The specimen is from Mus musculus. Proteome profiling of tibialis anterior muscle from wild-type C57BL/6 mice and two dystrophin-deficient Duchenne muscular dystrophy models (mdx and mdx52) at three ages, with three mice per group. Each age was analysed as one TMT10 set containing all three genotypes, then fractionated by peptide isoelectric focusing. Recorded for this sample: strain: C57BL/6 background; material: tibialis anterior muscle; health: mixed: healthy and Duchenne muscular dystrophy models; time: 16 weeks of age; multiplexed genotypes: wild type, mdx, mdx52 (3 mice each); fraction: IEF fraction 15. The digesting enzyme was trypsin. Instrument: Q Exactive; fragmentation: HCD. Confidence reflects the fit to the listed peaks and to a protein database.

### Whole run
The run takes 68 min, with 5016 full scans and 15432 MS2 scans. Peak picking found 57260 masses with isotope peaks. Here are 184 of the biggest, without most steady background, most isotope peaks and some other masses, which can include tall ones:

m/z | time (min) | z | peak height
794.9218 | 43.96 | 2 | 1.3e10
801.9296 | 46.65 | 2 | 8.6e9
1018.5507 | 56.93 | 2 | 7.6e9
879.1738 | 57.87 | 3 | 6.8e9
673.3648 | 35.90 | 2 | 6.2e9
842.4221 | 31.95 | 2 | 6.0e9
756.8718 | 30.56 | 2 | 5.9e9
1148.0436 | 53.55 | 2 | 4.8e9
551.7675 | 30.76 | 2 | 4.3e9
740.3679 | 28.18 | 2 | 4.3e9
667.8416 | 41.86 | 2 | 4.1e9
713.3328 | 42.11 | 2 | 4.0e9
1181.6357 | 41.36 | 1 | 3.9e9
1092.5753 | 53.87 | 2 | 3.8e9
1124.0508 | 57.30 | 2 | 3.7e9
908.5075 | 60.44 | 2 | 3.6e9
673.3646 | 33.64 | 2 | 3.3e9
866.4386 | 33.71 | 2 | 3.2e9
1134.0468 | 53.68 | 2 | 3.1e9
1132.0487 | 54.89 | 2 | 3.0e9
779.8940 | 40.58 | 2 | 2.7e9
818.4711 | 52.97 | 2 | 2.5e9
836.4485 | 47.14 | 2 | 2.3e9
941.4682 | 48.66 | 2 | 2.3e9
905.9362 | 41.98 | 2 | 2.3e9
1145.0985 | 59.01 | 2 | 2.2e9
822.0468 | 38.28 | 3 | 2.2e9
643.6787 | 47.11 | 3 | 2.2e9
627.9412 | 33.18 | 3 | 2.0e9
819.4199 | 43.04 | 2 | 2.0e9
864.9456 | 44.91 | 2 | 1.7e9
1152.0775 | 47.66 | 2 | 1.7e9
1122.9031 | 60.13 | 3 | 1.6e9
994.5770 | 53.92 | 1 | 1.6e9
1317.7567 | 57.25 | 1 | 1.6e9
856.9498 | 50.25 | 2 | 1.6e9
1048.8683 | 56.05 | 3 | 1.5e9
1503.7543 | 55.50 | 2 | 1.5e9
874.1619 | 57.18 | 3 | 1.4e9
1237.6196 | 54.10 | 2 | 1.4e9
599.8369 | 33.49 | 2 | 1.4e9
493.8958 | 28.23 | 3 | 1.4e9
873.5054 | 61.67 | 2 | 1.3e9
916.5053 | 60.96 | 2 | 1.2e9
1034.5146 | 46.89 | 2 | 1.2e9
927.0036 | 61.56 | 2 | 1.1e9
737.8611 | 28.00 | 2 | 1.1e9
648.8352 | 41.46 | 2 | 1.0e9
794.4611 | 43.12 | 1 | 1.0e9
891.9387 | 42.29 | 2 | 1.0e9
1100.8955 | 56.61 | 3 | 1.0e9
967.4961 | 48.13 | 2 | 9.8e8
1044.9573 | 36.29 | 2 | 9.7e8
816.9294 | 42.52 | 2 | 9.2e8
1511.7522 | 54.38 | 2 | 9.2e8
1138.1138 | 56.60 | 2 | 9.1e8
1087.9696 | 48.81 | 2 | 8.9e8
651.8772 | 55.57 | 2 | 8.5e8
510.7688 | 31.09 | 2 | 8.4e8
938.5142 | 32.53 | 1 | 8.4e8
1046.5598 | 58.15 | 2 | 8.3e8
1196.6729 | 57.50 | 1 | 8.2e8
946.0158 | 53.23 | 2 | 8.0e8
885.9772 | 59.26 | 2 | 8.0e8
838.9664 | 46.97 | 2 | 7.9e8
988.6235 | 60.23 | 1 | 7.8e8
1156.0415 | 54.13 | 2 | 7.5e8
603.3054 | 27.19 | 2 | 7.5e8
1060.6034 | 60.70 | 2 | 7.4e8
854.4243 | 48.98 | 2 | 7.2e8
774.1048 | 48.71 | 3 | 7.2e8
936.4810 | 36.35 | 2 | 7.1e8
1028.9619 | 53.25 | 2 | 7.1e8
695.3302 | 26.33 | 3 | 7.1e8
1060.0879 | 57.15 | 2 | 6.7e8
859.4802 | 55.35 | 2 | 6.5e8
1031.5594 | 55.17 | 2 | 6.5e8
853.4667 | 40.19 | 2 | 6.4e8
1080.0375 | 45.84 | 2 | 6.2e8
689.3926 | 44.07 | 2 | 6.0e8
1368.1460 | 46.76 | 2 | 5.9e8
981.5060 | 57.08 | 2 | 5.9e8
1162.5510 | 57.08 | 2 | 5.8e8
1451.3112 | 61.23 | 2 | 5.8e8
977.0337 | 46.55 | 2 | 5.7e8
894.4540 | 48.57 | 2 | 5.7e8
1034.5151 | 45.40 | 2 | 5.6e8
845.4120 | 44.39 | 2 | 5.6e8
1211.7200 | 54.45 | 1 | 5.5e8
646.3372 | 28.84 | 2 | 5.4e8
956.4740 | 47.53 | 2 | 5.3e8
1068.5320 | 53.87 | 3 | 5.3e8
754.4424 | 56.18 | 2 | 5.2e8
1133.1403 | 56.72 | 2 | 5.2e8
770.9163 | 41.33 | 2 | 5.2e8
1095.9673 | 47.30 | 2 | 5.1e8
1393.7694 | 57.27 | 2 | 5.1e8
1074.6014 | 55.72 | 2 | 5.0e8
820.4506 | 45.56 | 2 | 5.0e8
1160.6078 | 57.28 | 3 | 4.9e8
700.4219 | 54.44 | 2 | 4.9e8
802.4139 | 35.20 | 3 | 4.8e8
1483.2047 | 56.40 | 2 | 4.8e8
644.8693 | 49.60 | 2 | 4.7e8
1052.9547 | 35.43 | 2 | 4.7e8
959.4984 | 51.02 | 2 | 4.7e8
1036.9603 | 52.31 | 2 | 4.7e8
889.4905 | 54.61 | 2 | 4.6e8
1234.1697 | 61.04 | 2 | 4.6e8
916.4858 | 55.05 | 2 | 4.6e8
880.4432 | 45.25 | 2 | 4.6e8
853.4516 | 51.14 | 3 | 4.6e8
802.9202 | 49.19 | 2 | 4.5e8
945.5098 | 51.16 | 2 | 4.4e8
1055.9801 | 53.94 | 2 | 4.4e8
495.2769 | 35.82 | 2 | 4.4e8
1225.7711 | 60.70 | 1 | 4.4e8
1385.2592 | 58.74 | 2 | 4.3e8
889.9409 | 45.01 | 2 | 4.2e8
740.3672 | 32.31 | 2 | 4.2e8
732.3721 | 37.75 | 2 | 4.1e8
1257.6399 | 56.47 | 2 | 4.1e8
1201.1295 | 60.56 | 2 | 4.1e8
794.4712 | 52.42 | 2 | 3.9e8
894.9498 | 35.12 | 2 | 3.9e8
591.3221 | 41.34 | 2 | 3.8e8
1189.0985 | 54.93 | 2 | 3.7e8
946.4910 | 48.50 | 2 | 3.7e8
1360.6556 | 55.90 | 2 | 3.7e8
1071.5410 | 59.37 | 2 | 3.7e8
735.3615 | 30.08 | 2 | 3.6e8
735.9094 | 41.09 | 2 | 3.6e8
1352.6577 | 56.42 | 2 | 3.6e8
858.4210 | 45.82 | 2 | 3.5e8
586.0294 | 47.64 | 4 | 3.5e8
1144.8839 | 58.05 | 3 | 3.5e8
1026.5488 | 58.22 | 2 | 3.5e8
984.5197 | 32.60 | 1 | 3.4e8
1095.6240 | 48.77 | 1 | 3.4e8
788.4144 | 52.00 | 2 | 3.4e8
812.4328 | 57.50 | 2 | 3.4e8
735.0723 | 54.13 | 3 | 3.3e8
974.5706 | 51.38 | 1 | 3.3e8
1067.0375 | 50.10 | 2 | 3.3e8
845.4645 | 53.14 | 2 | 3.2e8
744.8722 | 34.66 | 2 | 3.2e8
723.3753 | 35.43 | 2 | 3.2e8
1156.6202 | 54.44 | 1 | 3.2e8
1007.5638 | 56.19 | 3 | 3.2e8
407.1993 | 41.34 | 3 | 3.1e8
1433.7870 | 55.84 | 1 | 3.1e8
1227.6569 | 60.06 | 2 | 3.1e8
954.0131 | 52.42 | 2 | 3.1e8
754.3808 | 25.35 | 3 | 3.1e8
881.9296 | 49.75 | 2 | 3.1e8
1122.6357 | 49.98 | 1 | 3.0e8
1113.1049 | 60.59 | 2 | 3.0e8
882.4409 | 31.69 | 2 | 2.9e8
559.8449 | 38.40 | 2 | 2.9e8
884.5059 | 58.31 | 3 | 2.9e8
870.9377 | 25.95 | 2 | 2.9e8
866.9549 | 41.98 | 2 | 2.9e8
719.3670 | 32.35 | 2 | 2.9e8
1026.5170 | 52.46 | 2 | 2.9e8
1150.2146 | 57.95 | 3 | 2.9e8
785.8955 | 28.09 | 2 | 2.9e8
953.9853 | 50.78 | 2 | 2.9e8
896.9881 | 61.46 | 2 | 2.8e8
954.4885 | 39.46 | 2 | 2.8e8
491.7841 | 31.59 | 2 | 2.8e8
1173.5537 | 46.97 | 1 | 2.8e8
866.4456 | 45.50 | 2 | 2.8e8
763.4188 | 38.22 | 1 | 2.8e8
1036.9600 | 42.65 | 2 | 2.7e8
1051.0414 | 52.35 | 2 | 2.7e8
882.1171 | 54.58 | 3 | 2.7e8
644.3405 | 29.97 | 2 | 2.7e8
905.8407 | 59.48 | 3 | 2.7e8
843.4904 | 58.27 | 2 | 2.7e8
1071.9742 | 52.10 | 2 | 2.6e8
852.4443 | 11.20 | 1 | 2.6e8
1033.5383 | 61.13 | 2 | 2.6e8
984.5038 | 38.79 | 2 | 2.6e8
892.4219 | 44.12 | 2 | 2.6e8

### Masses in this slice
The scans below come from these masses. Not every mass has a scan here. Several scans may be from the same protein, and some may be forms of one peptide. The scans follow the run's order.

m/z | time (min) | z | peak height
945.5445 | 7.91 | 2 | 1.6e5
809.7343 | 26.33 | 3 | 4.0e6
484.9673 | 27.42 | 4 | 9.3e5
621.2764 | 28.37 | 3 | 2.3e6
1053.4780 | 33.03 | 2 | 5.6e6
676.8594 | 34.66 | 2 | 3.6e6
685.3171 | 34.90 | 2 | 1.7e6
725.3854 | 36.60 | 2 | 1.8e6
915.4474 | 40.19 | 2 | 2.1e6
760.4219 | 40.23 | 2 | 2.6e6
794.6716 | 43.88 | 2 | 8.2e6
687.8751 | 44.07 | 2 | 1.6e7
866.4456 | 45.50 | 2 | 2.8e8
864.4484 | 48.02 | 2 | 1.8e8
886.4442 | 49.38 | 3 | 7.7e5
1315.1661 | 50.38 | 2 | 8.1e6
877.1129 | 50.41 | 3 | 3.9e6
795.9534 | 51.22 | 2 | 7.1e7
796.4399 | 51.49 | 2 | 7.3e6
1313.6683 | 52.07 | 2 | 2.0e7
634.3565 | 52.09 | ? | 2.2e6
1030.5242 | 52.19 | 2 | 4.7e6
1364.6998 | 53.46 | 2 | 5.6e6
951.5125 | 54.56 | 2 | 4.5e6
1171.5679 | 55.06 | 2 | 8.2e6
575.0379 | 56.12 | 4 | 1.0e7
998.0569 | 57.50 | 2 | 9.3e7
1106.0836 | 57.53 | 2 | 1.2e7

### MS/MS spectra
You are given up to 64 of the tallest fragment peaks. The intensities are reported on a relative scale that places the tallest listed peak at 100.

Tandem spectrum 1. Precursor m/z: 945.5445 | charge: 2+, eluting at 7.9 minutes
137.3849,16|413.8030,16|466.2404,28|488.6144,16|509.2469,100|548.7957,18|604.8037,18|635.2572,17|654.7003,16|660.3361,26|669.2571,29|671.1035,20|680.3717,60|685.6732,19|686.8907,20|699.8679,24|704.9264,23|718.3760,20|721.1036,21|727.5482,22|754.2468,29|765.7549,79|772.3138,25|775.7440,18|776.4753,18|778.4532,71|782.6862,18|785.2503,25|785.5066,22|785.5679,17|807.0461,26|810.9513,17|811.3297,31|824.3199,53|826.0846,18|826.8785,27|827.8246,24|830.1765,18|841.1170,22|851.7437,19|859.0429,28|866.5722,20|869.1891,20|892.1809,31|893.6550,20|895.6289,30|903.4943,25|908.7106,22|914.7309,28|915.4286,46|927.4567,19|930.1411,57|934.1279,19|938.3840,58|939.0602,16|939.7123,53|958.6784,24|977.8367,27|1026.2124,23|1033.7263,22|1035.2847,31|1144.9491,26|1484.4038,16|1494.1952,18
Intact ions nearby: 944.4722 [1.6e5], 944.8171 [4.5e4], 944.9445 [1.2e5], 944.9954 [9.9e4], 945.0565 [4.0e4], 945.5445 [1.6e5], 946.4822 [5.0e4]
Peptide call: no reliable match

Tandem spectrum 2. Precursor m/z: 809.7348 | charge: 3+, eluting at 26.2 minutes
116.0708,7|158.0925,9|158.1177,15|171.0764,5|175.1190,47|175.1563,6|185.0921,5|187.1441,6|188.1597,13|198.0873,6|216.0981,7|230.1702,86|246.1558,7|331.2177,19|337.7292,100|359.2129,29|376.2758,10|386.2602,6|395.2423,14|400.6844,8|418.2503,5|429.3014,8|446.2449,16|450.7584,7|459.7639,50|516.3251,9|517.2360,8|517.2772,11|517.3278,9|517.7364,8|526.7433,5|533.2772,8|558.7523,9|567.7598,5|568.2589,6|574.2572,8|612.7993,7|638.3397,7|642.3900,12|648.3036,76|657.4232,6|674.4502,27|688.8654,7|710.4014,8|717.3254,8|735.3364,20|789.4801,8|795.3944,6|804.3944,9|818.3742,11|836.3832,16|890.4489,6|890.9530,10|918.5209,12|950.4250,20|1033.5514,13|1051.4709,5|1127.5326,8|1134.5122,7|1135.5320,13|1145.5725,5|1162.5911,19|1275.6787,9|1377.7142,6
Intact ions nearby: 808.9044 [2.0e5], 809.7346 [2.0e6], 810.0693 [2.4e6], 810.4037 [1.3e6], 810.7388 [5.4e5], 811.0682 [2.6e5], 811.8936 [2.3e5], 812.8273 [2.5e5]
Peptide call: (tmt)-ESSDSTNTTIEDEDAK(tmt)AR [firm]
Protein: Calcium/calmodulin-dependent protein kinase type II subunit beta (Camk2b, P28652)
What each peak is: 158.0925 [y1-NH3], 175.1190 [y1], 198.0873 [int TN-H2O], 216.0981 [int TN], 230.1702 [tag ion], 246.1558 [y2], 331.2177 [a1], 337.7292 [y4++], 359.2129 [b1], 395.2423 [y5++], 418.2503 [a2], 429.3014 [int AK(tmt)], 446.2449 [b2], 450.7584 [y6-H2O++], 459.7639 [y6++], 517.2772 [y7++], 533.2772 [b3], 638.3397 [y9++], 648.3036 [b4], 657.4232 [y4-NH3], 674.4502 [y4], 688.8654 [y10++], 717.3254 [b5-H2O], 735.3364 [b5], 789.4801 [y5], 818.3742 [b6-H2O], 836.3832 [b6], 890.4489 [y14++], 890.9530 [y14++ iso1], 918.5209 [y6], 950.4250 [b7], 1033.5514 [y7], 1051.4709 [b8], 1134.5122 [b9-H2O], 1145.5725 [y8-NH3], 1162.5911 [y8], 1275.6787 [y9]

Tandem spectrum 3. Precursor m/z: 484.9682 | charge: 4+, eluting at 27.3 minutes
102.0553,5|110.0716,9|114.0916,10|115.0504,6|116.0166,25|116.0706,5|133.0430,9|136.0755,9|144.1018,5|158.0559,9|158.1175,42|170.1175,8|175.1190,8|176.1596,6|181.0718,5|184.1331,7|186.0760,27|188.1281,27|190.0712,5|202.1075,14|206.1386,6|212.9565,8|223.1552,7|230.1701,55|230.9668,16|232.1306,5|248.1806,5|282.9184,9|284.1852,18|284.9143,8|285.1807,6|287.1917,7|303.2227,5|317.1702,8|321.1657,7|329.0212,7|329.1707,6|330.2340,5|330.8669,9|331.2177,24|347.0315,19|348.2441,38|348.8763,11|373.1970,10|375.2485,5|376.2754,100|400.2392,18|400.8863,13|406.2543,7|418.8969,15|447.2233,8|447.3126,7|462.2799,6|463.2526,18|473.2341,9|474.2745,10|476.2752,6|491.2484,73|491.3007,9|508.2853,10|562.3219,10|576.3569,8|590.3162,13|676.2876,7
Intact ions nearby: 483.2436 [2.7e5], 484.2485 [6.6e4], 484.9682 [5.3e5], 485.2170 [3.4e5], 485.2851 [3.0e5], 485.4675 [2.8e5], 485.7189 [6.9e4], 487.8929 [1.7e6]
Peptide call: none found

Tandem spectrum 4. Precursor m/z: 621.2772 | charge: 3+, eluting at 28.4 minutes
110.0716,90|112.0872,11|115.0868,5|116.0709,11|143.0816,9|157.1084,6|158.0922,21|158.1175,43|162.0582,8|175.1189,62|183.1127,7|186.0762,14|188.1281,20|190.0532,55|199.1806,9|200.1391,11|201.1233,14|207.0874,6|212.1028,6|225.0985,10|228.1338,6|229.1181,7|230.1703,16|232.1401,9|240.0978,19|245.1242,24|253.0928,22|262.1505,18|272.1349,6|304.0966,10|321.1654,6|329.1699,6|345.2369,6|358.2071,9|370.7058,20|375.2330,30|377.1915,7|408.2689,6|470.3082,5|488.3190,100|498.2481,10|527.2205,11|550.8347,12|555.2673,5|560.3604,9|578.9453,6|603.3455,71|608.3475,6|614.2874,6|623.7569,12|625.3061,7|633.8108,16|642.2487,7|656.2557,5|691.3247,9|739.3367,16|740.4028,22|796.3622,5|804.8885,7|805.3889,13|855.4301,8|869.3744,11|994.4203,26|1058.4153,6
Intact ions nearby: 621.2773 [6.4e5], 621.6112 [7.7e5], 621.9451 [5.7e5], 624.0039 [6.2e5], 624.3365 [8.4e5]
Peptide call: (ac)-M(ox)NLDRDGM(ox)DHDIISR [firm]
Protein: Schwannomin interacting protein 1 (Schip1, S4R1J0)
What each peak is: 110.0716 [imm. H], 112.0872 [imm. R-NH3], 157.1084 [y1-H2O], 158.0922 [y1-NH3], 162.0582 [a1], 175.1189 [y1], 183.1127 [int IS-H2O], 190.0532 [b1], 200.1391 [int NL-CO], 201.1233 [int IS], 225.0985 [int DH-CO], 228.1338 [int NL], 229.1181 [int LD], 240.0978 [b2-CH4SO], 245.1242 [y2-NH3], 253.0928 [int DH], 262.1505 [y2], 272.1349 [int DR], 304.0966 [b2], 358.2071 [y3-NH3], 370.7058 [y6++], 375.2330 [y3], 470.3082 [y4-H2O], 488.3190 [y4], 603.3455 [y5], 739.3367 [b6-CH4SO], 740.4028 [y6], 796.3622 [b7-CH4SO], 855.4301 [y7], 1058.4153 [b9-CH4SO]

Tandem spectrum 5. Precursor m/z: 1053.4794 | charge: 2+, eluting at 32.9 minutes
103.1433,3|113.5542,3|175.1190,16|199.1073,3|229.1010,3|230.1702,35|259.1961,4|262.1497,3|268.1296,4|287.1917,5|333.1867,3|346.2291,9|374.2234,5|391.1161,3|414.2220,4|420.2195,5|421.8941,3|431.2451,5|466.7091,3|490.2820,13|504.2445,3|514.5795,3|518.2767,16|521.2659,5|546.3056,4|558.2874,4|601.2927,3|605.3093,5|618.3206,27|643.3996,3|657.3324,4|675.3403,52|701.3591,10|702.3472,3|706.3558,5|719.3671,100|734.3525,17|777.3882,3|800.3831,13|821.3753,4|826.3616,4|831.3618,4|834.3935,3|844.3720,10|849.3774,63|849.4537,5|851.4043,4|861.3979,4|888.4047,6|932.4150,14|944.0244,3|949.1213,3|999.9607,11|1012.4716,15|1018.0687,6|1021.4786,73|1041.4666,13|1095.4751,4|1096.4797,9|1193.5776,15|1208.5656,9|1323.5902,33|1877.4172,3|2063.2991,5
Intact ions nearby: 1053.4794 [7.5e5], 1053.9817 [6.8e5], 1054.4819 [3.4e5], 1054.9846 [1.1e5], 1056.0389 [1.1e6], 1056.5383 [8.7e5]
Peptide call: (tmt)-GSGSSEDM(ox)YLDTPTSASR [firm]
Protein: Protein phosphatase 1 regulatory subunit 3A (Ppp1r3a, Q99MR9)
What each peak is: 175.1190 [y1], 199.1073 [int TP], 230.1702 [tag ion], 259.1961 [a1], 262.1497 [y2], 287.1917 [b1], 333.1867 [y3], 346.2291 [a2], 374.2234 [b2], 420.2195 [y4], 431.2451 [b3], 490.2820 [a4], 504.2445 [y5-NH3], 518.2767 [b4], 521.2659 [y5], 601.2927 [y6-NH3], 605.3093 [b5], 618.3206 [y6], 701.3591 [y7-H2O], 702.3472 [y7-NH3], 706.3558 [a6], 719.3671 [y7], 734.3525 [b6], 831.3618 [b7-H2O], 834.3935 [y8], 849.3774 [b7], 932.4150 [b8-CH4SO], 1021.4786 [prec-CH4SO++], 1095.4751 [b9-CH4SO], 1193.5776 [y11-CH4SO], 1208.5656 [b10-CH4SO], 1323.5902 [b11-CH4SO]

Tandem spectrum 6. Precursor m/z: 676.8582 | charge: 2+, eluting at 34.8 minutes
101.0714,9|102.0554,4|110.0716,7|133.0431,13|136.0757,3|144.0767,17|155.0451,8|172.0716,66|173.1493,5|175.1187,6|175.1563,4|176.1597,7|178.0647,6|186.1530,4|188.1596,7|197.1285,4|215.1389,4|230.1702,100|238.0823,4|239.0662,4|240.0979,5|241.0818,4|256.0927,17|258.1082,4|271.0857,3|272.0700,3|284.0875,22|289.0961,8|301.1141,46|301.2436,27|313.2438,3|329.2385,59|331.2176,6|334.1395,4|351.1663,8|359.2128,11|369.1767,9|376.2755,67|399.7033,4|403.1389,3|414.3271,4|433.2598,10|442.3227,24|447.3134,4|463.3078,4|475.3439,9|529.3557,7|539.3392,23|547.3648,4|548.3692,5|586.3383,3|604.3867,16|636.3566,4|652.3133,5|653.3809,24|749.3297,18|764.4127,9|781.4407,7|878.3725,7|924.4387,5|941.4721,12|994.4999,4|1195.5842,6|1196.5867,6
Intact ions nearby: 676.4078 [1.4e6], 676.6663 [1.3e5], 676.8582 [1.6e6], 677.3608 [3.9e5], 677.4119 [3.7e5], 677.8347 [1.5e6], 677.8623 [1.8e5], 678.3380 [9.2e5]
Peptide call: (tmt)-EGW(diox)DEVK(tmt) [good]
Protein: Nebulin (Neb, A0A571BF58)
What each peak is: 102.0554 [imm. E], 230.1702 [tag ion], 331.2176 [a1], 359.2128 [b1], 376.2755 [y1], 475.3439 [y2], 604.3867 [y3], 749.3297 [b4], 878.3725 [b5], 994.4999 [y6]

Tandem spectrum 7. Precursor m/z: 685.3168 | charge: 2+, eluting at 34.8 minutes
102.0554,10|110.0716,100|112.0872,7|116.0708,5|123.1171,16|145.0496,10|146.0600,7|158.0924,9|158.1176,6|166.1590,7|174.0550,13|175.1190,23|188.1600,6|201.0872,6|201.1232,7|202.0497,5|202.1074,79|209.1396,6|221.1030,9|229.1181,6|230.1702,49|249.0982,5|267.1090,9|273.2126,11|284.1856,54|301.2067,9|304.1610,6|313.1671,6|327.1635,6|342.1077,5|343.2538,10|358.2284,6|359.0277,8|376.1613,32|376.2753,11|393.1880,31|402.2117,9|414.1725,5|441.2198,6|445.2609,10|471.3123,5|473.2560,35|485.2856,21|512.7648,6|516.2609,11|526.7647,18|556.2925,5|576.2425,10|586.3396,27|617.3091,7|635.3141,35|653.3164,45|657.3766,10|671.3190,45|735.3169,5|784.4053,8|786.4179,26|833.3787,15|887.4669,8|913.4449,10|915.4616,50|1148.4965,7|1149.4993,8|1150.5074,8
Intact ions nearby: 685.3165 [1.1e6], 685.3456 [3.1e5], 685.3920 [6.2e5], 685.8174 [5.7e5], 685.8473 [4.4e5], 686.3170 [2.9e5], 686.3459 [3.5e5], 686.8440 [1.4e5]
Peptide call: (tmt)-AGDM(ox)DLEW(diox)R [good]
Protein: Plexin-A1 (Plxna1, P70206)
What each peak is: 102.0554 [imm. E], 112.0872 [imm. R-NH3], 158.0924 [y1-NH3], 175.1190 [y1], 230.1702 [tag ion], 273.2126 [a1], 301.2067 [b1], 358.2284 [b2], 376.1613 [y2-NH3], 393.1880 [y2], 445.2609 [a3], 473.2560 [b3], 556.2925 [b4-CH4SO], 617.3091 [y4-H2O], 635.3141 [y4], 653.3164 [prec-CH4SO++], 671.3190 [b5-CH4SO], 735.3169 [b5], 784.4053 [b6-CH4SO], 833.3787 [y6-CH4SO], 913.4449 [b7-CH4SO]

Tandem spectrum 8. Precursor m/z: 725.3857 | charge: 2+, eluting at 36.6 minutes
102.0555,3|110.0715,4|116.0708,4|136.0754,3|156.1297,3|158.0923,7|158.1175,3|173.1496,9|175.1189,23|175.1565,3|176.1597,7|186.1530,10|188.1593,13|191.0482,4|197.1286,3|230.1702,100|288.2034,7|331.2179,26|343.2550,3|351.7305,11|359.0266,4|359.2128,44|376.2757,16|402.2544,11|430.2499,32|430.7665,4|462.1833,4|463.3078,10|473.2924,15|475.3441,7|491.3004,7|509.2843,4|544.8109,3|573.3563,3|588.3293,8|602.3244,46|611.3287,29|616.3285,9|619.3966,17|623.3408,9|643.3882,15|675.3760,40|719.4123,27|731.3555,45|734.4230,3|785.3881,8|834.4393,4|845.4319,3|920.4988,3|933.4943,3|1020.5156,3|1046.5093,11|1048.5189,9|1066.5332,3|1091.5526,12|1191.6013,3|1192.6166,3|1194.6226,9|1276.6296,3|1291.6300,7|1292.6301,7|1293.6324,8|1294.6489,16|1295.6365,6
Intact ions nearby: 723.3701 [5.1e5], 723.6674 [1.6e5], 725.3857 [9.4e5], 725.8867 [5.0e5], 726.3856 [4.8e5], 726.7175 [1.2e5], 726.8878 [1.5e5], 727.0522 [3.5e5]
Peptide call: (tmt)-EAWDK(succ)DK(tmt) [good]
Protein: Nebulin (Neb, A0A571BF58)
What each peak is: 102.0555 [imm. E], 230.1702 [tag ion], 331.2179 [a1], 359.2128 [b1], 376.2757 [y1], 402.2544 [a2], 430.2499 [b2], 473.2924 [y2-H2O], 491.3004 [y2], 588.3293 [a3], 616.3285 [b3], 719.4123 [y3], 731.3555 [b4], 834.4393 [y4], 1020.5156 [y5], 1091.5526 [y6]

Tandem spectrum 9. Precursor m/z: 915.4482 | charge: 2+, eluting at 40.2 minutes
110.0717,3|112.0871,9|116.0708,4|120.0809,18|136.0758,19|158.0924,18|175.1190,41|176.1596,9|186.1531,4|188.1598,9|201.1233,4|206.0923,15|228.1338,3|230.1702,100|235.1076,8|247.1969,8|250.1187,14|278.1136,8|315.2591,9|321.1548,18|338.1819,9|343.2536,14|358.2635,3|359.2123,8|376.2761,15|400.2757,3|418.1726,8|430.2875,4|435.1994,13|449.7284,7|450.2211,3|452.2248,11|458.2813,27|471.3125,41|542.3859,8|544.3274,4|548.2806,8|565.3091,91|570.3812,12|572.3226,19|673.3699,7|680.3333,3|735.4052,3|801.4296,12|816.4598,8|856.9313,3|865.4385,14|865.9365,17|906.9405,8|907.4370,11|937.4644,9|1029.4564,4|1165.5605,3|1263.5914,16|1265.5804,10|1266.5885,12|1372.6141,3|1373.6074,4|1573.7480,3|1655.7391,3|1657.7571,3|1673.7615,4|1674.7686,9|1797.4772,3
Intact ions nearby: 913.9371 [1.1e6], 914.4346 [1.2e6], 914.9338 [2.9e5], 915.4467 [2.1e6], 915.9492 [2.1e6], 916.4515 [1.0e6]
Peptide call: (tmt)-K(succ)NTQDFSDINYR [good]
Protein: Nebulin (Neb, A0A571BF58)
What each peak is: 112.0871 [imm. R-NH3], 120.0809 [imm. F], 136.0758 [imm. Y], 158.0924 [y1-NH3], 175.1190 [y1], 228.1338 [int IN], 230.1702 [tag ion], 235.1076 [int FS], 250.1187 [int NY-CO], 278.1136 [int NY], 321.1548 [y2-NH3], 338.1819 [y2], 430.2875 [a1], 435.1994 [y3-NH3], 452.2248 [y3], 458.2813 [b1], 544.3274 [a2], 548.2806 [y4-NH3], 565.3091 [y4], 572.3226 [b2], 673.3699 [b3], 680.3333 [y5], 801.4296 [b4], 906.9405 [prec-NH3++], 907.4370 [prec-NH3++ iso1], 1029.4564 [y8], 1265.5804 [b8], 1266.5885 [b8 iso1], 1372.6141 [y11], 1373.6074 [y11 iso1]

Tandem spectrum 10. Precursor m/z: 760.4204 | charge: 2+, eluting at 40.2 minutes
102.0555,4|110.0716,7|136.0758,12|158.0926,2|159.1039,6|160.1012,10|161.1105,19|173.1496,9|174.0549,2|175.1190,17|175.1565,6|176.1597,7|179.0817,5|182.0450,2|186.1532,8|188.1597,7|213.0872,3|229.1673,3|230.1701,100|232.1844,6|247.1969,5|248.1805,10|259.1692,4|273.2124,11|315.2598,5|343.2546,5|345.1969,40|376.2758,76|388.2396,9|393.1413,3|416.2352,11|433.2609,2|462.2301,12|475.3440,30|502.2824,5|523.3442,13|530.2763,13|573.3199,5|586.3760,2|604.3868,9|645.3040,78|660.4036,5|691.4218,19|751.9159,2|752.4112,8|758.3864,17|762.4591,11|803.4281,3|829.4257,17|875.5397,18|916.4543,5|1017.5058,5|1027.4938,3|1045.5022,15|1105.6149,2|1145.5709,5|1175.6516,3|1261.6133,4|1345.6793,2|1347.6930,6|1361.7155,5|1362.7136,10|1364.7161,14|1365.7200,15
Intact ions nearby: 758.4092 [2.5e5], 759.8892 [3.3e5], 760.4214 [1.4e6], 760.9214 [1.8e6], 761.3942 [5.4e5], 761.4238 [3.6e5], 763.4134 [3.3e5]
Peptide call: (tmt)-DANN(deam)LASEVK(tmt) [firm]
Protein: Nebulin (Neb, A0A571BF58)
What each peak is: 102.0555 [imm. E], 230.1701 [tag ion], 345.1969 [b1], 376.2758 [y1], 388.2396 [a2], 416.2352 [b2], 475.3440 [y2], 502.2824 [a3], 530.2763 [b3], 586.3760 [y3-H2O], 604.3868 [y3], 645.3040 [b4], 691.4218 [y4], 751.9159 [prec-NH3++], 758.3864 [b5], 762.4591 [y5], 829.4257 [b6], 875.5397 [y6], 916.4543 [b7], 1017.5058 [a8], 1027.4938 [b8-H2O], 1045.5022 [b8], 1175.6516 [y9]

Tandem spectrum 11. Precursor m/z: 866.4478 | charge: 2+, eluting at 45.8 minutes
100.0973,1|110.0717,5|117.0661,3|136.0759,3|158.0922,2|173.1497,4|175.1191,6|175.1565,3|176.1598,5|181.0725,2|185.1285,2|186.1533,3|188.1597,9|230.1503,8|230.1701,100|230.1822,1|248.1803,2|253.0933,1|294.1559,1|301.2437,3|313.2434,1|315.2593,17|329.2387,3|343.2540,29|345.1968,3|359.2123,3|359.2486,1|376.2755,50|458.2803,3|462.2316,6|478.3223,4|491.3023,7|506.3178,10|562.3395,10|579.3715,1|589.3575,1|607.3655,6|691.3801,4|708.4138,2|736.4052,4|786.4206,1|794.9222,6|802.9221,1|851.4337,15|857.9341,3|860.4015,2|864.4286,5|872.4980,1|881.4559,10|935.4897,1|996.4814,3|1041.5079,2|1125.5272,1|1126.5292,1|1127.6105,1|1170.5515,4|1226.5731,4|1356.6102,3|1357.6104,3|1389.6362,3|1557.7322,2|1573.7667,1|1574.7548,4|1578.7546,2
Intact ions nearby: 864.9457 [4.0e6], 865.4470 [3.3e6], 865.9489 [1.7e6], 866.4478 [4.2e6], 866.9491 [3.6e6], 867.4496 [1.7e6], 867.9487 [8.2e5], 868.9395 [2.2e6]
Peptide call: (tmt)-LYTEDW(kyn)EADK(tmt) [good]
Protein: Nebulin (Neb, A0A571BF58)
What each peak is: 136.0759 [imm. Y], 230.1701 [tag ion], 315.2593 [a1], 343.2540 [b1], 359.2486 [y1-NH3], 376.2755 [y1], 478.3223 [a2], 491.3023 [y2], 506.3178 [b2], 562.3395 [y3], 579.3715 [a3], 589.3575 [b3-H2O], 607.3655 [b3], 691.3801 [y4], 708.4138 [a4], 736.4052 [b4], 851.4337 [b5], 857.9341 [prec-NH3++], 864.4286 [y5-NH3], 881.4559 [y5], 996.4814 [y6], 1041.5079 [b6], 1125.5272 [y7], 1126.5292 [y7 iso1], 1170.5515 [b7], 1226.5731 [y8], 1356.6102 [b9], 1357.6104 [b9 iso1], 1389.6362 [y9]

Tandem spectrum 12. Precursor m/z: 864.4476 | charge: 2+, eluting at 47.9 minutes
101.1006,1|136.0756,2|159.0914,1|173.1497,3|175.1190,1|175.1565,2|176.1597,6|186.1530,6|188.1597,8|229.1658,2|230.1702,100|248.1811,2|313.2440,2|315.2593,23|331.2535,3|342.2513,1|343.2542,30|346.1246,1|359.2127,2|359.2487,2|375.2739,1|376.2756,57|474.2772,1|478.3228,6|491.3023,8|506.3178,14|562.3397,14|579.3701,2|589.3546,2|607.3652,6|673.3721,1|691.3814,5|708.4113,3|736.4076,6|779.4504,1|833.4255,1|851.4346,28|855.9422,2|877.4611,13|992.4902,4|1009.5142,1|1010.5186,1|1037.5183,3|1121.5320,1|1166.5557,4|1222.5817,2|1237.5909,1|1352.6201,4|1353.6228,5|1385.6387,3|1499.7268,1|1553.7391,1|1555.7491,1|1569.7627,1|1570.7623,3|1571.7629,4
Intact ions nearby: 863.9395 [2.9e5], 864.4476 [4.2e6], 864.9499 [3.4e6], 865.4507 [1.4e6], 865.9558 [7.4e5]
Relative to scan 11, the neutral mass is about 4.00 Da lighter. The peaks in common include that scan's b2, b3, b4, b5, y1, y2, y3 and y4. Shifted by that mass: that scan's b6 to 1037.5183, b7 to 1166.5557, b9 to 1352.6201, y5 to 877.4611, y6 to 992.4902.
Peptide call: (tmt)-LYTEDWEADK(tmt) [firm]
Protein: Nebulin (Neb, A0A571BF58)
What each peak is: 136.0756 [imm. Y], 159.0914 [imm. W], 230.1702 [tag ion], 315.2593 [a1], 343.2542 [b1], 346.1246 [int TED], 359.2487 [y1-NH3], 376.2756 [y1], 474.2772 [y2-NH3], 478.3228 [a2], 491.3023 [y2], 506.3178 [b2], 562.3397 [y3], 579.3701 [a3], 589.3546 [b3-H2O], 607.3652 [b3], 673.3721 [y4-H2O], 691.3814 [y4], 708.4113 [a4], 736.4076 [b4], 833.4255 [b5-H2O], 851.4346 [b5], 855.9422 [prec-NH3++], 877.4611 [y5], 992.4902 [y6], 1009.5142 [a6], 1010.5186 [a6 iso1], 1037.5183 [b6], 1121.5320 [y7], 1166.5557 [b7], 1222.5817 [y8], 1237.5909 [b8], 1352.6201 [b9], 1353.6228 [b9 iso1], 1385.6387 [y9]

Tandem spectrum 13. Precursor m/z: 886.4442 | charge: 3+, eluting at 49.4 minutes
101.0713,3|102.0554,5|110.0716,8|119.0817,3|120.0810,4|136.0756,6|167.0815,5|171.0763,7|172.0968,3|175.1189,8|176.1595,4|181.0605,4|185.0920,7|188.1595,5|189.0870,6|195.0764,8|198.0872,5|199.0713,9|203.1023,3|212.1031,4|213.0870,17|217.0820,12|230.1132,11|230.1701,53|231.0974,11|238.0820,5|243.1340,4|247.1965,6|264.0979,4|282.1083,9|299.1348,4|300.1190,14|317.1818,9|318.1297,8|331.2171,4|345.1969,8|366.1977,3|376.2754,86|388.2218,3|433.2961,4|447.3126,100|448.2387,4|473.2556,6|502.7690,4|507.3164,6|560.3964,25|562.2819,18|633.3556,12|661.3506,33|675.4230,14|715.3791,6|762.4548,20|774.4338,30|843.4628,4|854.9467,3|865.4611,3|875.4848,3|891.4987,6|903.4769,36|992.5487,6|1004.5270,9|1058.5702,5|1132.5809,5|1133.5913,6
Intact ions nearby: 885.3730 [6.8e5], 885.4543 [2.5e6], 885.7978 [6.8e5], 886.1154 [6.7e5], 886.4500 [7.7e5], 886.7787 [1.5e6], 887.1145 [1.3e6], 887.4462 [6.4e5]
Peptide call: (tmt)-W(diox)NVLETQSETSETESDIAK(tmt) [good]
Protein: Protein phosphatase 1 regulatory subunit 3A (Ppp1r3a, Q99MR9)
What each peak is: 101.0713 [imm. Q], 102.0554 [imm. E], 171.0763 [int TS-H2O], 189.0870 [int TS], 199.0713 [int SE-H2O], 203.1023 [int ET-CO], 212.1031 [int TQ-H2O], 213.0870 [int ET-H2O], 217.0820 [int SE], 230.1132 [int TQ], 230.1701 [tag ion], 231.0974 [int ET], 243.1340 [int LE], 300.1190 [int SET-H2O], 318.1297 [int SET], 376.2754 [y1], 447.3126 [y2], 448.2387 [b1], 560.3964 [y3], 562.2819 [b2], 633.3556 [a3], 661.3506 [b3], 675.4230 [y4], 762.4548 [y5], 774.4338 [b4], 875.4848 [a5], 891.4987 [y6], 903.4769 [b5], 992.5487 [y7], 1004.5270 [b6], 1132.5809 [b7], 1133.5913 [b7 iso1]

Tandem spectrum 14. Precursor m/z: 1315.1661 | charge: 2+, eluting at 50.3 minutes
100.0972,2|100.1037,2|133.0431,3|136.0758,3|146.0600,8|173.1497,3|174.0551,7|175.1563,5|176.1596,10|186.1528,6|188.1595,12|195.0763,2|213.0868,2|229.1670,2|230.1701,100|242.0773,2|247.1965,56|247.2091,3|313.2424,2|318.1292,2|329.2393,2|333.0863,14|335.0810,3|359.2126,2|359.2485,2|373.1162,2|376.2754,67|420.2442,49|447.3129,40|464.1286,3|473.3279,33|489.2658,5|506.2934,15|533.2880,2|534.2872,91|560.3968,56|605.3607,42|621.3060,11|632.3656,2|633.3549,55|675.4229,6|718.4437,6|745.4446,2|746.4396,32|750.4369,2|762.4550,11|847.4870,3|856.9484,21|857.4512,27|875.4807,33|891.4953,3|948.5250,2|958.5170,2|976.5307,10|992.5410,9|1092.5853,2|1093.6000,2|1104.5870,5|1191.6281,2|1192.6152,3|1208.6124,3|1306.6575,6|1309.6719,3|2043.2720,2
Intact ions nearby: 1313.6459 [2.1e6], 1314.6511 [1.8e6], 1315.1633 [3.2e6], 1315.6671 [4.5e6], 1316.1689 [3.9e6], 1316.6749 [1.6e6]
Relative to scan 13, this peptide measures about 27.99 Da lighter. Shared peaks include that scan's y1, y2, y3, y4, y5, y6 and y7. Shifted by that mass: scan 13's b1 to 420.2442, b2 to 534.2872, b3 to 633.3549, b4 to 746.4396, b5 to 875.4807.
Peptide call: (tmt)-W(kyn)NVLETQSETSETESDIAK(tmt) [good]
Protein: Protein phosphatase 1 regulatory subunit 3A (Ppp1r3a, Q99MR9)
What each peak is: 230.1701 [tag ion], 318.1292 [int SET], 359.2485 [y1-NH3], 376.2754 [y1], 420.2442 [b1], 447.3129 [y2], 506.2934 [a2], 534.2872 [b2], 560.3968 [y3], 605.3607 [a3], 633.3549 [b3], 675.4229 [y4], 718.4437 [a4], 746.4396 [b4], 762.4550 [y5], 847.4870 [a5], 875.4807 [b5], 891.4953 [y6], 958.5170 [b6-H2O], 976.5307 [b6], 992.5410 [y7], 1104.5870 [b7], 1191.6281 [b8], 1208.6124 [y9], 1306.6575 [prec-NH3++], 1309.6719 [y10]

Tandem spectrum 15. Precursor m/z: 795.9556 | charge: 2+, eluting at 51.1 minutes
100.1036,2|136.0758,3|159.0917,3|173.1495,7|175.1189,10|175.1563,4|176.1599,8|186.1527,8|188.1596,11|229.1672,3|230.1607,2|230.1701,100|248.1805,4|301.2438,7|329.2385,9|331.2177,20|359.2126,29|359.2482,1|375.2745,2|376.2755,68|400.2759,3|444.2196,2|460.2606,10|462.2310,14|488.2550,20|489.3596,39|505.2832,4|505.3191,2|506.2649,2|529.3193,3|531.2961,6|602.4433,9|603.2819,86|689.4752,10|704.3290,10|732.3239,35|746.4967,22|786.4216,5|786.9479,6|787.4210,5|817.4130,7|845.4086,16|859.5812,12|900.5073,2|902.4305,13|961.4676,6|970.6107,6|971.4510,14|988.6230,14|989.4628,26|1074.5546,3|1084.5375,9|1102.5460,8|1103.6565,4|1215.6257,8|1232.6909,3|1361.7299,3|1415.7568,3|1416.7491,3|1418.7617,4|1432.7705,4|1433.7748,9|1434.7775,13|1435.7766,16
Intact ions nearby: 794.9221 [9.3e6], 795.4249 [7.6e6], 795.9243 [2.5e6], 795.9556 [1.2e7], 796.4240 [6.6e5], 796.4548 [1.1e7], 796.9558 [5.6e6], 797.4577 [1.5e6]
Peptide call: (tmt)-EEDELGSILK(tmt) [firm]
Protein: Parvalbumin alpha (Pvalb, P32848)
What each peak is: 230.1701 [tag ion], 331.2177 [a1], 359.2126 [b1], 359.2482 [y1-NH3], 376.2755 [y1], 460.2606 [a2], 488.2550 [b2], 489.3596 [y2], 602.4433 [y3], 603.2819 [b3], 689.4752 [y4], 704.3290 [a4], 732.3239 [b4], 746.4967 [y5], 786.9479 [prec-H2O++], 817.4130 [a5], 845.4086 [b5], 859.5812 [y6], 902.4305 [b6], 961.4676 [a7], 970.6107 [y7-H2O], 971.4510 [b7-H2O], 988.6230 [y7], 989.4628 [b7], 1074.5546 [a8], 1084.5375 [b8-H2O], 1102.5460 [b8], 1103.6565 [y8], 1215.6257 [b9], 1232.6909 [y9]

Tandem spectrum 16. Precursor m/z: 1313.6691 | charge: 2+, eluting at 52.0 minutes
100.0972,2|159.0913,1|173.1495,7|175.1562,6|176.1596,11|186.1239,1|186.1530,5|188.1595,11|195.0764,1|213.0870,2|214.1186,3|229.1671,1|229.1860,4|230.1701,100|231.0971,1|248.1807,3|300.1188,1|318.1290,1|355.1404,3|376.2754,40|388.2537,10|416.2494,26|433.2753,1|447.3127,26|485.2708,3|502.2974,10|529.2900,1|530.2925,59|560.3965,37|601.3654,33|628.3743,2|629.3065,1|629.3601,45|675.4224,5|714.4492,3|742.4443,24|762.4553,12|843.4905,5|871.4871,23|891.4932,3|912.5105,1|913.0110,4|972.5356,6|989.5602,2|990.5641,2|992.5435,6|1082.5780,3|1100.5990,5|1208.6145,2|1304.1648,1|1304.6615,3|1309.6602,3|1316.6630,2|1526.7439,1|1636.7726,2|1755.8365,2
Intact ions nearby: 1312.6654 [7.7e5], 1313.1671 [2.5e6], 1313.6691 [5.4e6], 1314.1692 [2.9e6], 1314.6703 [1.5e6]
Peptide call: (tmt)-WNVLETQSETSETESDIAK(tmt) at M+1 [firm]
Protein: Protein phosphatase 1 regulatory subunit 3A (Ppp1r3a, Q99MR9)
What each peak is: 159.0913 [imm. W], 186.1239 [int NV-CO], 213.0870 [int ET-H2O], 214.1186 [int NV], 230.1701 [tag ion], 231.0971 [int ET], 300.1188 [int SET-H2O], 318.1290 [int SET], 376.2754 [y1], 388.2537 [a1], 416.2494 [b1], 447.3127 [y2], 502.2974 [a2], 530.2925 [b2], 560.3965 [y3], 601.3654 [a3], 629.3601 [b3], 675.4224 [y4], 714.4492 [a4], 742.4443 [b4], 762.4553 [y5], 843.4905 [a5], 871.4871 [b5], 891.4932 [y6], 972.5356 [b6], 992.5435 [y7], 1082.5780 [b7-H2O], 1100.5990 [b7], 1208.6145 [y9], 1304.1648 [prec-H2O++], 1304.6615 [prec-NH3++], 1309.6602 [y10], 1316.6630 [b9], 1636.7726 [y13-NH3]

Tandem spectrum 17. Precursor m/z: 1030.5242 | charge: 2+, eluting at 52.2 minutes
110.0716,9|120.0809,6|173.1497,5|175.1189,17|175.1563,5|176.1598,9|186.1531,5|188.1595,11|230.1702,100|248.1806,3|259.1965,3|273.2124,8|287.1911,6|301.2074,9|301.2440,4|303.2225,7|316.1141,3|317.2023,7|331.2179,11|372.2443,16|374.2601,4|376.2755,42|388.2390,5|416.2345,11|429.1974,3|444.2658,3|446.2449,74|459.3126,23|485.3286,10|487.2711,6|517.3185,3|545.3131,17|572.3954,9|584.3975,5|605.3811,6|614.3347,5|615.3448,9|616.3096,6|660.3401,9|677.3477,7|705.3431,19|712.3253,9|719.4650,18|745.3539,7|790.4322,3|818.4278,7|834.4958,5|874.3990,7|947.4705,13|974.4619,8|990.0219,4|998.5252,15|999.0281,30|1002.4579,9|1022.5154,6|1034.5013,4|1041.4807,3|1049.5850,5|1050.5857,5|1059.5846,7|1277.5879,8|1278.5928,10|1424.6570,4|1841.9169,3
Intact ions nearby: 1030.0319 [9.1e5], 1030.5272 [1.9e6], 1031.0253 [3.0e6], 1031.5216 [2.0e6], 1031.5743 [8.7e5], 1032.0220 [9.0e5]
Peptide call: (tmt)-TDVC(cam)LESQDFLM(ox)K(tmt) [firm]
Protein: Xin actin-binding repeat-containing protein 2 (Xirp2, Q4U4S6)
What each peak is: 120.0809 [imm. F], 230.1702 [tag ion], 303.2225 [a1], 331.2179 [b1], 376.2755 [y1], 446.2449 [b2], 459.3126 [y2-CH4SO], 517.3185 [a3], 545.3131 [b3], 572.3954 [y3-CH4SO], 677.3477 [a4], 705.3431 [b4], 719.4650 [y4-CH4SO], 790.4322 [a5], 818.4278 [b5], 834.4958 [y5-CH4SO], 947.4705 [b6], 998.5252 [prec-CH4SO++], 999.0281 [prec-CH4SO++ iso1], 1034.5013 [b7], 1049.5850 [y7-CH4SO], 1050.5857 [y7-CH4SO iso1], 1277.5879 [b9], 1278.5928 [b9 iso1], 1424.6570 [b10]

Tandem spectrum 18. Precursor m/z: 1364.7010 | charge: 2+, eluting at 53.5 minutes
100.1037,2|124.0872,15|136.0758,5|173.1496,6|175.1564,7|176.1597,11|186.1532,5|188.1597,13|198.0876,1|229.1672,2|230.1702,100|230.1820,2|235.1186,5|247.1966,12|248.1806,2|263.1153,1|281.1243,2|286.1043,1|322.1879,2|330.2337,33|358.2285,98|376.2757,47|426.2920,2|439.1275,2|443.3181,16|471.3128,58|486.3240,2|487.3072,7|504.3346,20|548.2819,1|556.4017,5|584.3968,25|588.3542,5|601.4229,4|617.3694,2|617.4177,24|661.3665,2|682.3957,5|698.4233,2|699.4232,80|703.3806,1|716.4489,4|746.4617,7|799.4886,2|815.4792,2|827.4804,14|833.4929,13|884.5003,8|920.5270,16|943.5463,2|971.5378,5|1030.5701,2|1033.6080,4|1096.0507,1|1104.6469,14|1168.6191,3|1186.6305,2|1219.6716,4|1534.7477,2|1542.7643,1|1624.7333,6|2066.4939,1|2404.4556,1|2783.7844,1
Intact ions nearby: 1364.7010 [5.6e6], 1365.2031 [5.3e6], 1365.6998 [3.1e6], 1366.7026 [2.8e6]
Peptide call: (tmt)-QLLDQGSSQC(cam)YDALSSELQK(tmt) [firm]
Protein: Dihydroxyacetone phosphate acyltransferase (Gnpat, P98192)
What each peak is: 136.0758 [imm. Y], 230.1702 [tag ion], 330.2337 [a1], 358.2285 [b1], 376.2757 [y1], 439.1275 [int C(cam)YD], 443.3181 [a2], 471.3128 [b2], 486.3240 [y2-H2O], 487.3072 [y2-NH3], 504.3346 [y2], 556.4017 [a3], 584.3968 [b3], 617.4177 [y3], 682.3957 [b4-NH3], 699.4232 [b4], 746.4617 [y4], 799.4886 [a5], 815.4792 [y5-H2O], 827.4804 [b5], 833.4929 [y5], 884.5003 [b6], 920.5270 [y6], 943.5463 [a7], 971.5378 [b7], 1033.6080 [y7], 1104.6469 [y8], 1168.6191 [b9-H2O], 1186.6305 [b9], 1219.6716 [y9], 1542.7643 [y11], 1624.7333 [b12]

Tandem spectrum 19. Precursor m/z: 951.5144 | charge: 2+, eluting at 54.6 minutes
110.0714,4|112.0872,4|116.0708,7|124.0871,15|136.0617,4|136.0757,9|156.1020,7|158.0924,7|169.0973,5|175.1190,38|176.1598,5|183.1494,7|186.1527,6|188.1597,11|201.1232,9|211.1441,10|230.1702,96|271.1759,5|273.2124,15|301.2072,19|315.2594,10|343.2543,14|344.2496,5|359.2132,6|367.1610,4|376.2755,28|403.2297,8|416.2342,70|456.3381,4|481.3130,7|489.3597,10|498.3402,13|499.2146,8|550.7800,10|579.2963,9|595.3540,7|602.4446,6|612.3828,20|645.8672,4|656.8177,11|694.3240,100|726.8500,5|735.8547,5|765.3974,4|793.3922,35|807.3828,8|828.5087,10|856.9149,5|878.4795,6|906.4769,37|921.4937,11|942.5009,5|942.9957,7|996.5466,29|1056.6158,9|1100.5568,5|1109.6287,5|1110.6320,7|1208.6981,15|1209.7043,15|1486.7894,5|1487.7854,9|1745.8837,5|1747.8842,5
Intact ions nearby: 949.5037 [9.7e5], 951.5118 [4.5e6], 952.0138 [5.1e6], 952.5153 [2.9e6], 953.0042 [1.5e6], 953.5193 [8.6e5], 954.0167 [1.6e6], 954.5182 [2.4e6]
Peptide call: (tmt)-ADYN(deam)VLPASENPLLR [firm]
Protein: Nebulin (Neb, A0A571BF58)
What each peak is: 112.0872 [imm. R-NH3], 136.0757 [imm. Y], 158.0924 [y1-NH3], 169.0973 [int PA], 175.1190 [y1], 183.1494 [int LP-CO], 211.1441 [int LP], 230.1702 [tag ion], 271.1759 [y2-NH3], 273.2124 [a1], 301.2072 [b1], 416.2342 [b2], 481.3130 [y4-NH3], 498.3402 [y4], 499.2146 [int PASEN], 579.2963 [b3], 595.3540 [y5-NH3], 612.3828 [y5], 694.3240 [b4], 765.3974 [a5], 793.3922 [b5], 878.4795 [a6], 906.4769 [b6], 942.5009 [prec-H2O++], 942.9957 [prec-NH3++], 996.5466 [y9], 1109.6287 [y10], 1208.6981 [y11], 1209.7043 [y11 iso1], 1486.7894 [y13], 1487.7854 [y13 iso1]

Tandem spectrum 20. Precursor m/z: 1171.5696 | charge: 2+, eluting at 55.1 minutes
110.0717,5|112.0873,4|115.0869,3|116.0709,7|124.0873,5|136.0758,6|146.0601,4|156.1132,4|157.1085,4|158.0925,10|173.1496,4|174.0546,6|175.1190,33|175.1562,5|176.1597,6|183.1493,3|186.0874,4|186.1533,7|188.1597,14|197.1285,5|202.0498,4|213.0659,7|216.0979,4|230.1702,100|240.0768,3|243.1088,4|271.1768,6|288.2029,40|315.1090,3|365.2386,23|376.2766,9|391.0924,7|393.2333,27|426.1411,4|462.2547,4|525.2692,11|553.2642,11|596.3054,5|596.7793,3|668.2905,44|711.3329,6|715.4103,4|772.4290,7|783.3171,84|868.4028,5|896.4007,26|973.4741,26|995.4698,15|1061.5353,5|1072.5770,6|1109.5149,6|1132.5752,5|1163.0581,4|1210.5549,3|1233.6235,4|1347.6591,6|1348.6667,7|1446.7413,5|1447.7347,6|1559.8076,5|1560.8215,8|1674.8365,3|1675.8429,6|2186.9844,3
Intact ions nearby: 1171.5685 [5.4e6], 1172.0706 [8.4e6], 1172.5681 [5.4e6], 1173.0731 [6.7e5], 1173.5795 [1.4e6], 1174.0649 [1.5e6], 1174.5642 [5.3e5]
Peptide call: (tmt)-YC(cam)DDIVNTAAW(diox)GGQLELR [good]
Protein: Deubiquitinase OTUD6B (Otud6b, Q8K2H2)
What each peak is: 112.0873 [imm. R-NH3], 136.0758 [imm. Y], 157.1085 [y1-H2O], 158.0925 [y1-NH3], 175.1190 [y1], 186.0874 [int GQ], 216.0979 [int NT], 230.1702 [tag ion], 243.1088 [int GGQ], 271.1768 [y2-NH3], 288.2029 [y2], 365.2386 [a1], 391.0924 [int C(cam)DD], 393.2333 [b1], 525.2692 [a2], 553.2642 [b2], 668.2905 [b3], 715.4103 [y6], 772.4290 [y7], 783.3171 [b4], 868.4028 [a5], 896.4007 [b5], 973.4741 [y8-NH3], 995.4698 [b6], 1061.5353 [y9], 1109.5149 [b7], 1132.5752 [y10], 1163.0581 [prec-NH3++], 1210.5549 [b8], 1233.6235 [y11], 1347.6591 [y12], 1348.6667 [y12 iso1], 1446.7413 [y13], 1447.7347 [y13 iso1], 1559.8076 [y14], 1560.8215 [y14 iso1], 1674.8365 [y15], 1675.8429 [y15 iso1]

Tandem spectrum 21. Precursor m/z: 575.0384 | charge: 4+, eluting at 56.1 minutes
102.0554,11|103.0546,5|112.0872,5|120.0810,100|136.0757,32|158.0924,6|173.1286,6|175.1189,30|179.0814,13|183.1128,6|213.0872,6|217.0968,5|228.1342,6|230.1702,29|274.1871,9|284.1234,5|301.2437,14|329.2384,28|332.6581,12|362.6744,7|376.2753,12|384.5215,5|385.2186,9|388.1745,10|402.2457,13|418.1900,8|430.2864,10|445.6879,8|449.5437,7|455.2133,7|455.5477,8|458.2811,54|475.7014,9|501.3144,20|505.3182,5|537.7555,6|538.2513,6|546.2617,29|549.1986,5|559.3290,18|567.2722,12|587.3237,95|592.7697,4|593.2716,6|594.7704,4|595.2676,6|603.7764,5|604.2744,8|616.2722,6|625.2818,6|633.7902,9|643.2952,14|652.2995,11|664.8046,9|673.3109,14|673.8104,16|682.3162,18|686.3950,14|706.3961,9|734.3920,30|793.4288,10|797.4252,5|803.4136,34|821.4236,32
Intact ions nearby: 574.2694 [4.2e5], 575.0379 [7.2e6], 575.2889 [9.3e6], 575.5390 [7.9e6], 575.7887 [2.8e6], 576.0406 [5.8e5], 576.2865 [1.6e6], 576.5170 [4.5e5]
Peptide call: (tmt)-VEEFSLPDALNEGQVQVR with a calcium ion in place of two protons (+37.947 Da); the site is not settled [good]
Protein: Prostaglandin reductase 2 (Ptgr2, Q8VDQ1)
What each peak is: 102.0554 [imm. E], 112.0872 [imm. R-NH3], 120.0810 [imm. F], 158.0924 [y1-NH3], 175.1189 [y1], 228.1342 [int LN], 230.1702 [tag ion], 274.1871 [y2], 301.2437 [a1], 329.2384 [b1], 385.2186 [y3-NH3], 402.2457 [y3], 430.2864 [a2], 458.2811 [b2], 501.3144 [y4], 549.1986 [int PD(ca)ALN], 559.3290 [a3], 587.3237 [b3], 625.2818 [y11-NH3++], 633.7902 [y11++], 673.3109 [y12-H2O++], 673.8104 [y12-NH3++], 682.3162 [y12++], 686.3950 [y6], 706.3961 [a4], 734.3920 [b4], 793.4288 [a5], 797.4252 [y7-H2O], 803.4136 [b5-H2O], 821.4236 [b5]

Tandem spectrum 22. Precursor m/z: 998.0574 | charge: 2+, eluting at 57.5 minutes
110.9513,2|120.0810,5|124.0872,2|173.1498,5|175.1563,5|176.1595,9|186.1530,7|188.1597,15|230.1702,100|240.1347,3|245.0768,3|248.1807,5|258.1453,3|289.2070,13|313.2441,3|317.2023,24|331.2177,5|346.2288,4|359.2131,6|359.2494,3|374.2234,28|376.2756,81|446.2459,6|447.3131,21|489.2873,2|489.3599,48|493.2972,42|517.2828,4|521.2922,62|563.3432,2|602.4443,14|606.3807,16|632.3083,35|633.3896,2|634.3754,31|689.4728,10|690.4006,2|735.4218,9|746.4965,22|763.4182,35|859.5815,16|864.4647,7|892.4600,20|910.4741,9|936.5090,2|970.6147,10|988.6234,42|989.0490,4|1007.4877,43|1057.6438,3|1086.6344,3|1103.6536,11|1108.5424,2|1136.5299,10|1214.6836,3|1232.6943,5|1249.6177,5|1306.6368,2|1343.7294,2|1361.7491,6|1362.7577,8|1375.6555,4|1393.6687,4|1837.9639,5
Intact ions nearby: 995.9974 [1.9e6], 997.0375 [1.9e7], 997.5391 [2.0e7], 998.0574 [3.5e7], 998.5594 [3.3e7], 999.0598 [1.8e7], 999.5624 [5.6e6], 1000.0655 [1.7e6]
Compared with scan 15, this peptide measures about 404.20 Da heavier. Shared peaks include that scan's y2, y3, y4, y5, y6, y7, y8 and y9. Shifted by that mass: scan 15's b1 to 763.4182 (b5 here), b2 to 892.4600 (b6 here), b3 to 1007.4877 (b7 here), b4 to 1136.5299 (b8 here), b5 to 1249.6177 (b9 here).
Peptide call: (tmt)-SGFIEEDELGSILK(tmt) [firm]
Protein: Parvalbumin alpha (Pvalb, P32848)
What each peak is: 120.0810 [imm. F], 230.1702 [tag ion], 240.1347 [int LGS-H2O], 245.0768 [int ED], 258.1453 [int LGS], 289.2070 [a1], 317.2023 [b1], 346.2288 [a2], 359.2494 [y1-NH3], 374.2234 [b2], 376.2756 [y1], 489.3599 [y2], 493.2972 [a3], 521.2922 [b3], 602.4443 [y3], 606.3807 [a4], 634.3754 [b4], 689.4728 [y4], 735.4218 [a5], 746.4965 [y5], 763.4182 [b5], 859.5815 [y6], 864.4647 [a6], 892.4600 [b6], 970.6147 [y7-H2O], 988.6234 [y7], 989.0490 [prec-H2O++], 1007.4877 [b7], 1086.6344 [y8-NH3], 1103.6536 [y8], 1108.5424 [a8], 1136.5299 [b8], 1214.6836 [y9-H2O], 1232.6943 [y9], 1249.6177 [b9], 1306.6368 [b10], 1343.7294 [y10-H2O], 1375.6555 [b11-H2O], 1393.6687 [b11]

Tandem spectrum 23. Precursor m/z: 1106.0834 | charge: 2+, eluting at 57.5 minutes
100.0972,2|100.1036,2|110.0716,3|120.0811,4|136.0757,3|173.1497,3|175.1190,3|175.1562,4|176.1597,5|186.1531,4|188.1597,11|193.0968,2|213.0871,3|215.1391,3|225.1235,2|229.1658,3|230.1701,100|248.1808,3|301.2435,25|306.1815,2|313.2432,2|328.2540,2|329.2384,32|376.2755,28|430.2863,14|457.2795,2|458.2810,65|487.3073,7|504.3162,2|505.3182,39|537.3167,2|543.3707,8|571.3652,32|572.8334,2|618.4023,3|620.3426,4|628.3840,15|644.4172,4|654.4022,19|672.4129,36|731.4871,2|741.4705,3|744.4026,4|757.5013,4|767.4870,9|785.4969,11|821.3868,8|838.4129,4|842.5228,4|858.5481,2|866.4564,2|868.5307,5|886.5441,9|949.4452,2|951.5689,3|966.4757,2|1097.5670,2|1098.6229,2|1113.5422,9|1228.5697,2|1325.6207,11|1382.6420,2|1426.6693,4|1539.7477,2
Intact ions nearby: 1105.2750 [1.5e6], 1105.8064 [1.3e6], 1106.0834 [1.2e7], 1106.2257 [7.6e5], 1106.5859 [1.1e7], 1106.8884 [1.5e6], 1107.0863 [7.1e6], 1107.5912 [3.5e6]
Peptide call: (tmt)-VELTITPDFQW(diox)DEK(tmt) [good]
Protein: U5 small nuclear ribonucleoprotein 200 kDa helicase (Snrnp200, Q6P4T2)
What each peak is: 120.0811 [imm. F], 213.0871 [int PD], 215.1391 [int LT], 230.1701 [tag ion], 301.2435 [a1], 329.2384 [b1], 376.2755 [y1], 430.2863 [a2], 458.2810 [b2], 487.3073 [y2-H2O], 505.3182 [y2], 543.3707 [a3], 571.3652 [b3], 620.3426 [y3], 644.4172 [a4], 654.4022 [b4-H2O], 672.4129 [b4], 757.5013 [a5], 767.4870 [b5-H2O], 785.4969 [b5], 821.3868 [y4-NH3], 838.4129 [y4], 858.5481 [a6], 868.5307 [b6-H2O], 886.5441 [b6], 949.4452 [y5-NH3], 966.4757 [y5], 1097.5670 [prec-NH3++], 1098.6229 [b8], 1113.5422 [y6], 1228.5697 [y7], 1325.6207 [y8], 1426.6693 [y9], 1539.7477 [y10]

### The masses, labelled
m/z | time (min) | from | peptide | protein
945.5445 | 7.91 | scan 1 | unassigned | -
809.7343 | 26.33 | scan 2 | (tmt)-ESSDSTNTTIEDEDAK(tmt)AR | Camk2b
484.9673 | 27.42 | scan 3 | unassigned | -
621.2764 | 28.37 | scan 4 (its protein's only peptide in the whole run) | (ac)-M(ox)NLDRDGM(ox)DHDIISR | Schip1 (rests on one peptide)
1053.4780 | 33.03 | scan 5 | (tmt)-GSGSSEDM(ox)YLDTPTSASR | Ppp1r3a
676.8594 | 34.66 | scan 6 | (tmt)-EGW(diox)DEVK(tmt) | Neb
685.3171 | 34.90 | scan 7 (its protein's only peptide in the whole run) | (tmt)-AGDM(ox)DLEW(diox)R | Plxna1 (rests on one peptide)
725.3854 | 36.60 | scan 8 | (tmt)-EAWDK(succ)DK(tmt) | Neb
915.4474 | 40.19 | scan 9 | (tmt)-K(succ)NTQDFSDINYR | Neb
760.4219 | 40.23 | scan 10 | (tmt)-DANN(deam)LASEVK(tmt) | Neb
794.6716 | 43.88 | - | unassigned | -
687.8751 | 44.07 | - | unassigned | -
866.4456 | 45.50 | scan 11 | (tmt)-LYTEDW(kyn)EADK(tmt) | Neb
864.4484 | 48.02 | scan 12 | (tmt)-LYTEDWEADK(tmt) | Neb
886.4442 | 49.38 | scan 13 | (tmt)-W(diox)NVLETQSETSETESDIAK(tmt) | Ppp1r3a
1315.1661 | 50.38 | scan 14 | (tmt)-W(kyn)NVLETQSETSETESDIAK(tmt) | Ppp1r3a
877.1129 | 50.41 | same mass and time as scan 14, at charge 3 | (tmt)-W(kyn)NVLETQSETSETESDIAK(tmt) | Ppp1r3a
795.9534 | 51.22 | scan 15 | (tmt)-EEDELGSILK(tmt) | Pvalb
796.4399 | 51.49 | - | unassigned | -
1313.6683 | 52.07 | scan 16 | (tmt)-WNVLETQSETSETESDIAK(tmt) at M+1 | Ppp1r3a
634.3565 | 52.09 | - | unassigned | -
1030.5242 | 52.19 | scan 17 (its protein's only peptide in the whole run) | (tmt)-TDVC(cam)LESQDFLM(ox)K(tmt) | Xirp2 (rests on one peptide)
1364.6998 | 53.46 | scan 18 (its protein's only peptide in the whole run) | (tmt)-QLLDQGSSQC(cam)YDALSSELQK(tmt) | Gnpat (rests on one peptide)
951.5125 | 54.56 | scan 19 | (tmt)-ADYN(deam)VLPASENPLLR | Neb
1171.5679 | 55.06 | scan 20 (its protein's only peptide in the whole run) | (tmt)-YC(cam)DDIVNTAAW(diox)GGQLELR | Otud6b (rests on one peptide)
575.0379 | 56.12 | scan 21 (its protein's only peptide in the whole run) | (tmt)-VEEFSLPDALNEGQVQVR with a calcium ion in place of two protons (+37.947 Da); the site is not settled | Ptgr2 (rests on one peptide)
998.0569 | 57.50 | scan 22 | (tmt)-SGFIEEDELGSILK(tmt) | Pvalb
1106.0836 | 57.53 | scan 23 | (tmt)-VELTITPDFQW(diox)DEK(tmt) | Snrnp200

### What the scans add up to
- Scans 5, 13, 14 and 16: 2 peptides of Protein phosphatase 1 regulatory subunit 3A (Ppp1r3a, Q99MR9). These scans cover residues 47-64 and 632-650 of its 1089 residues.
- Scans 6, 8, 9, 10, 11, 12 and 19: 6 peptides of Nebulin (Neb, A0A571BF58). These scans cover residues 201-210, 354-368, 2477-2483, 4699-4705, 6581-6590 and 7315-7326 of its 7523 residues.
- Scans 15 and 22: 2 peptides of Parvalbumin alpha (Pvalb, P32848). These scans cover residues 56-69 of its 110 residues.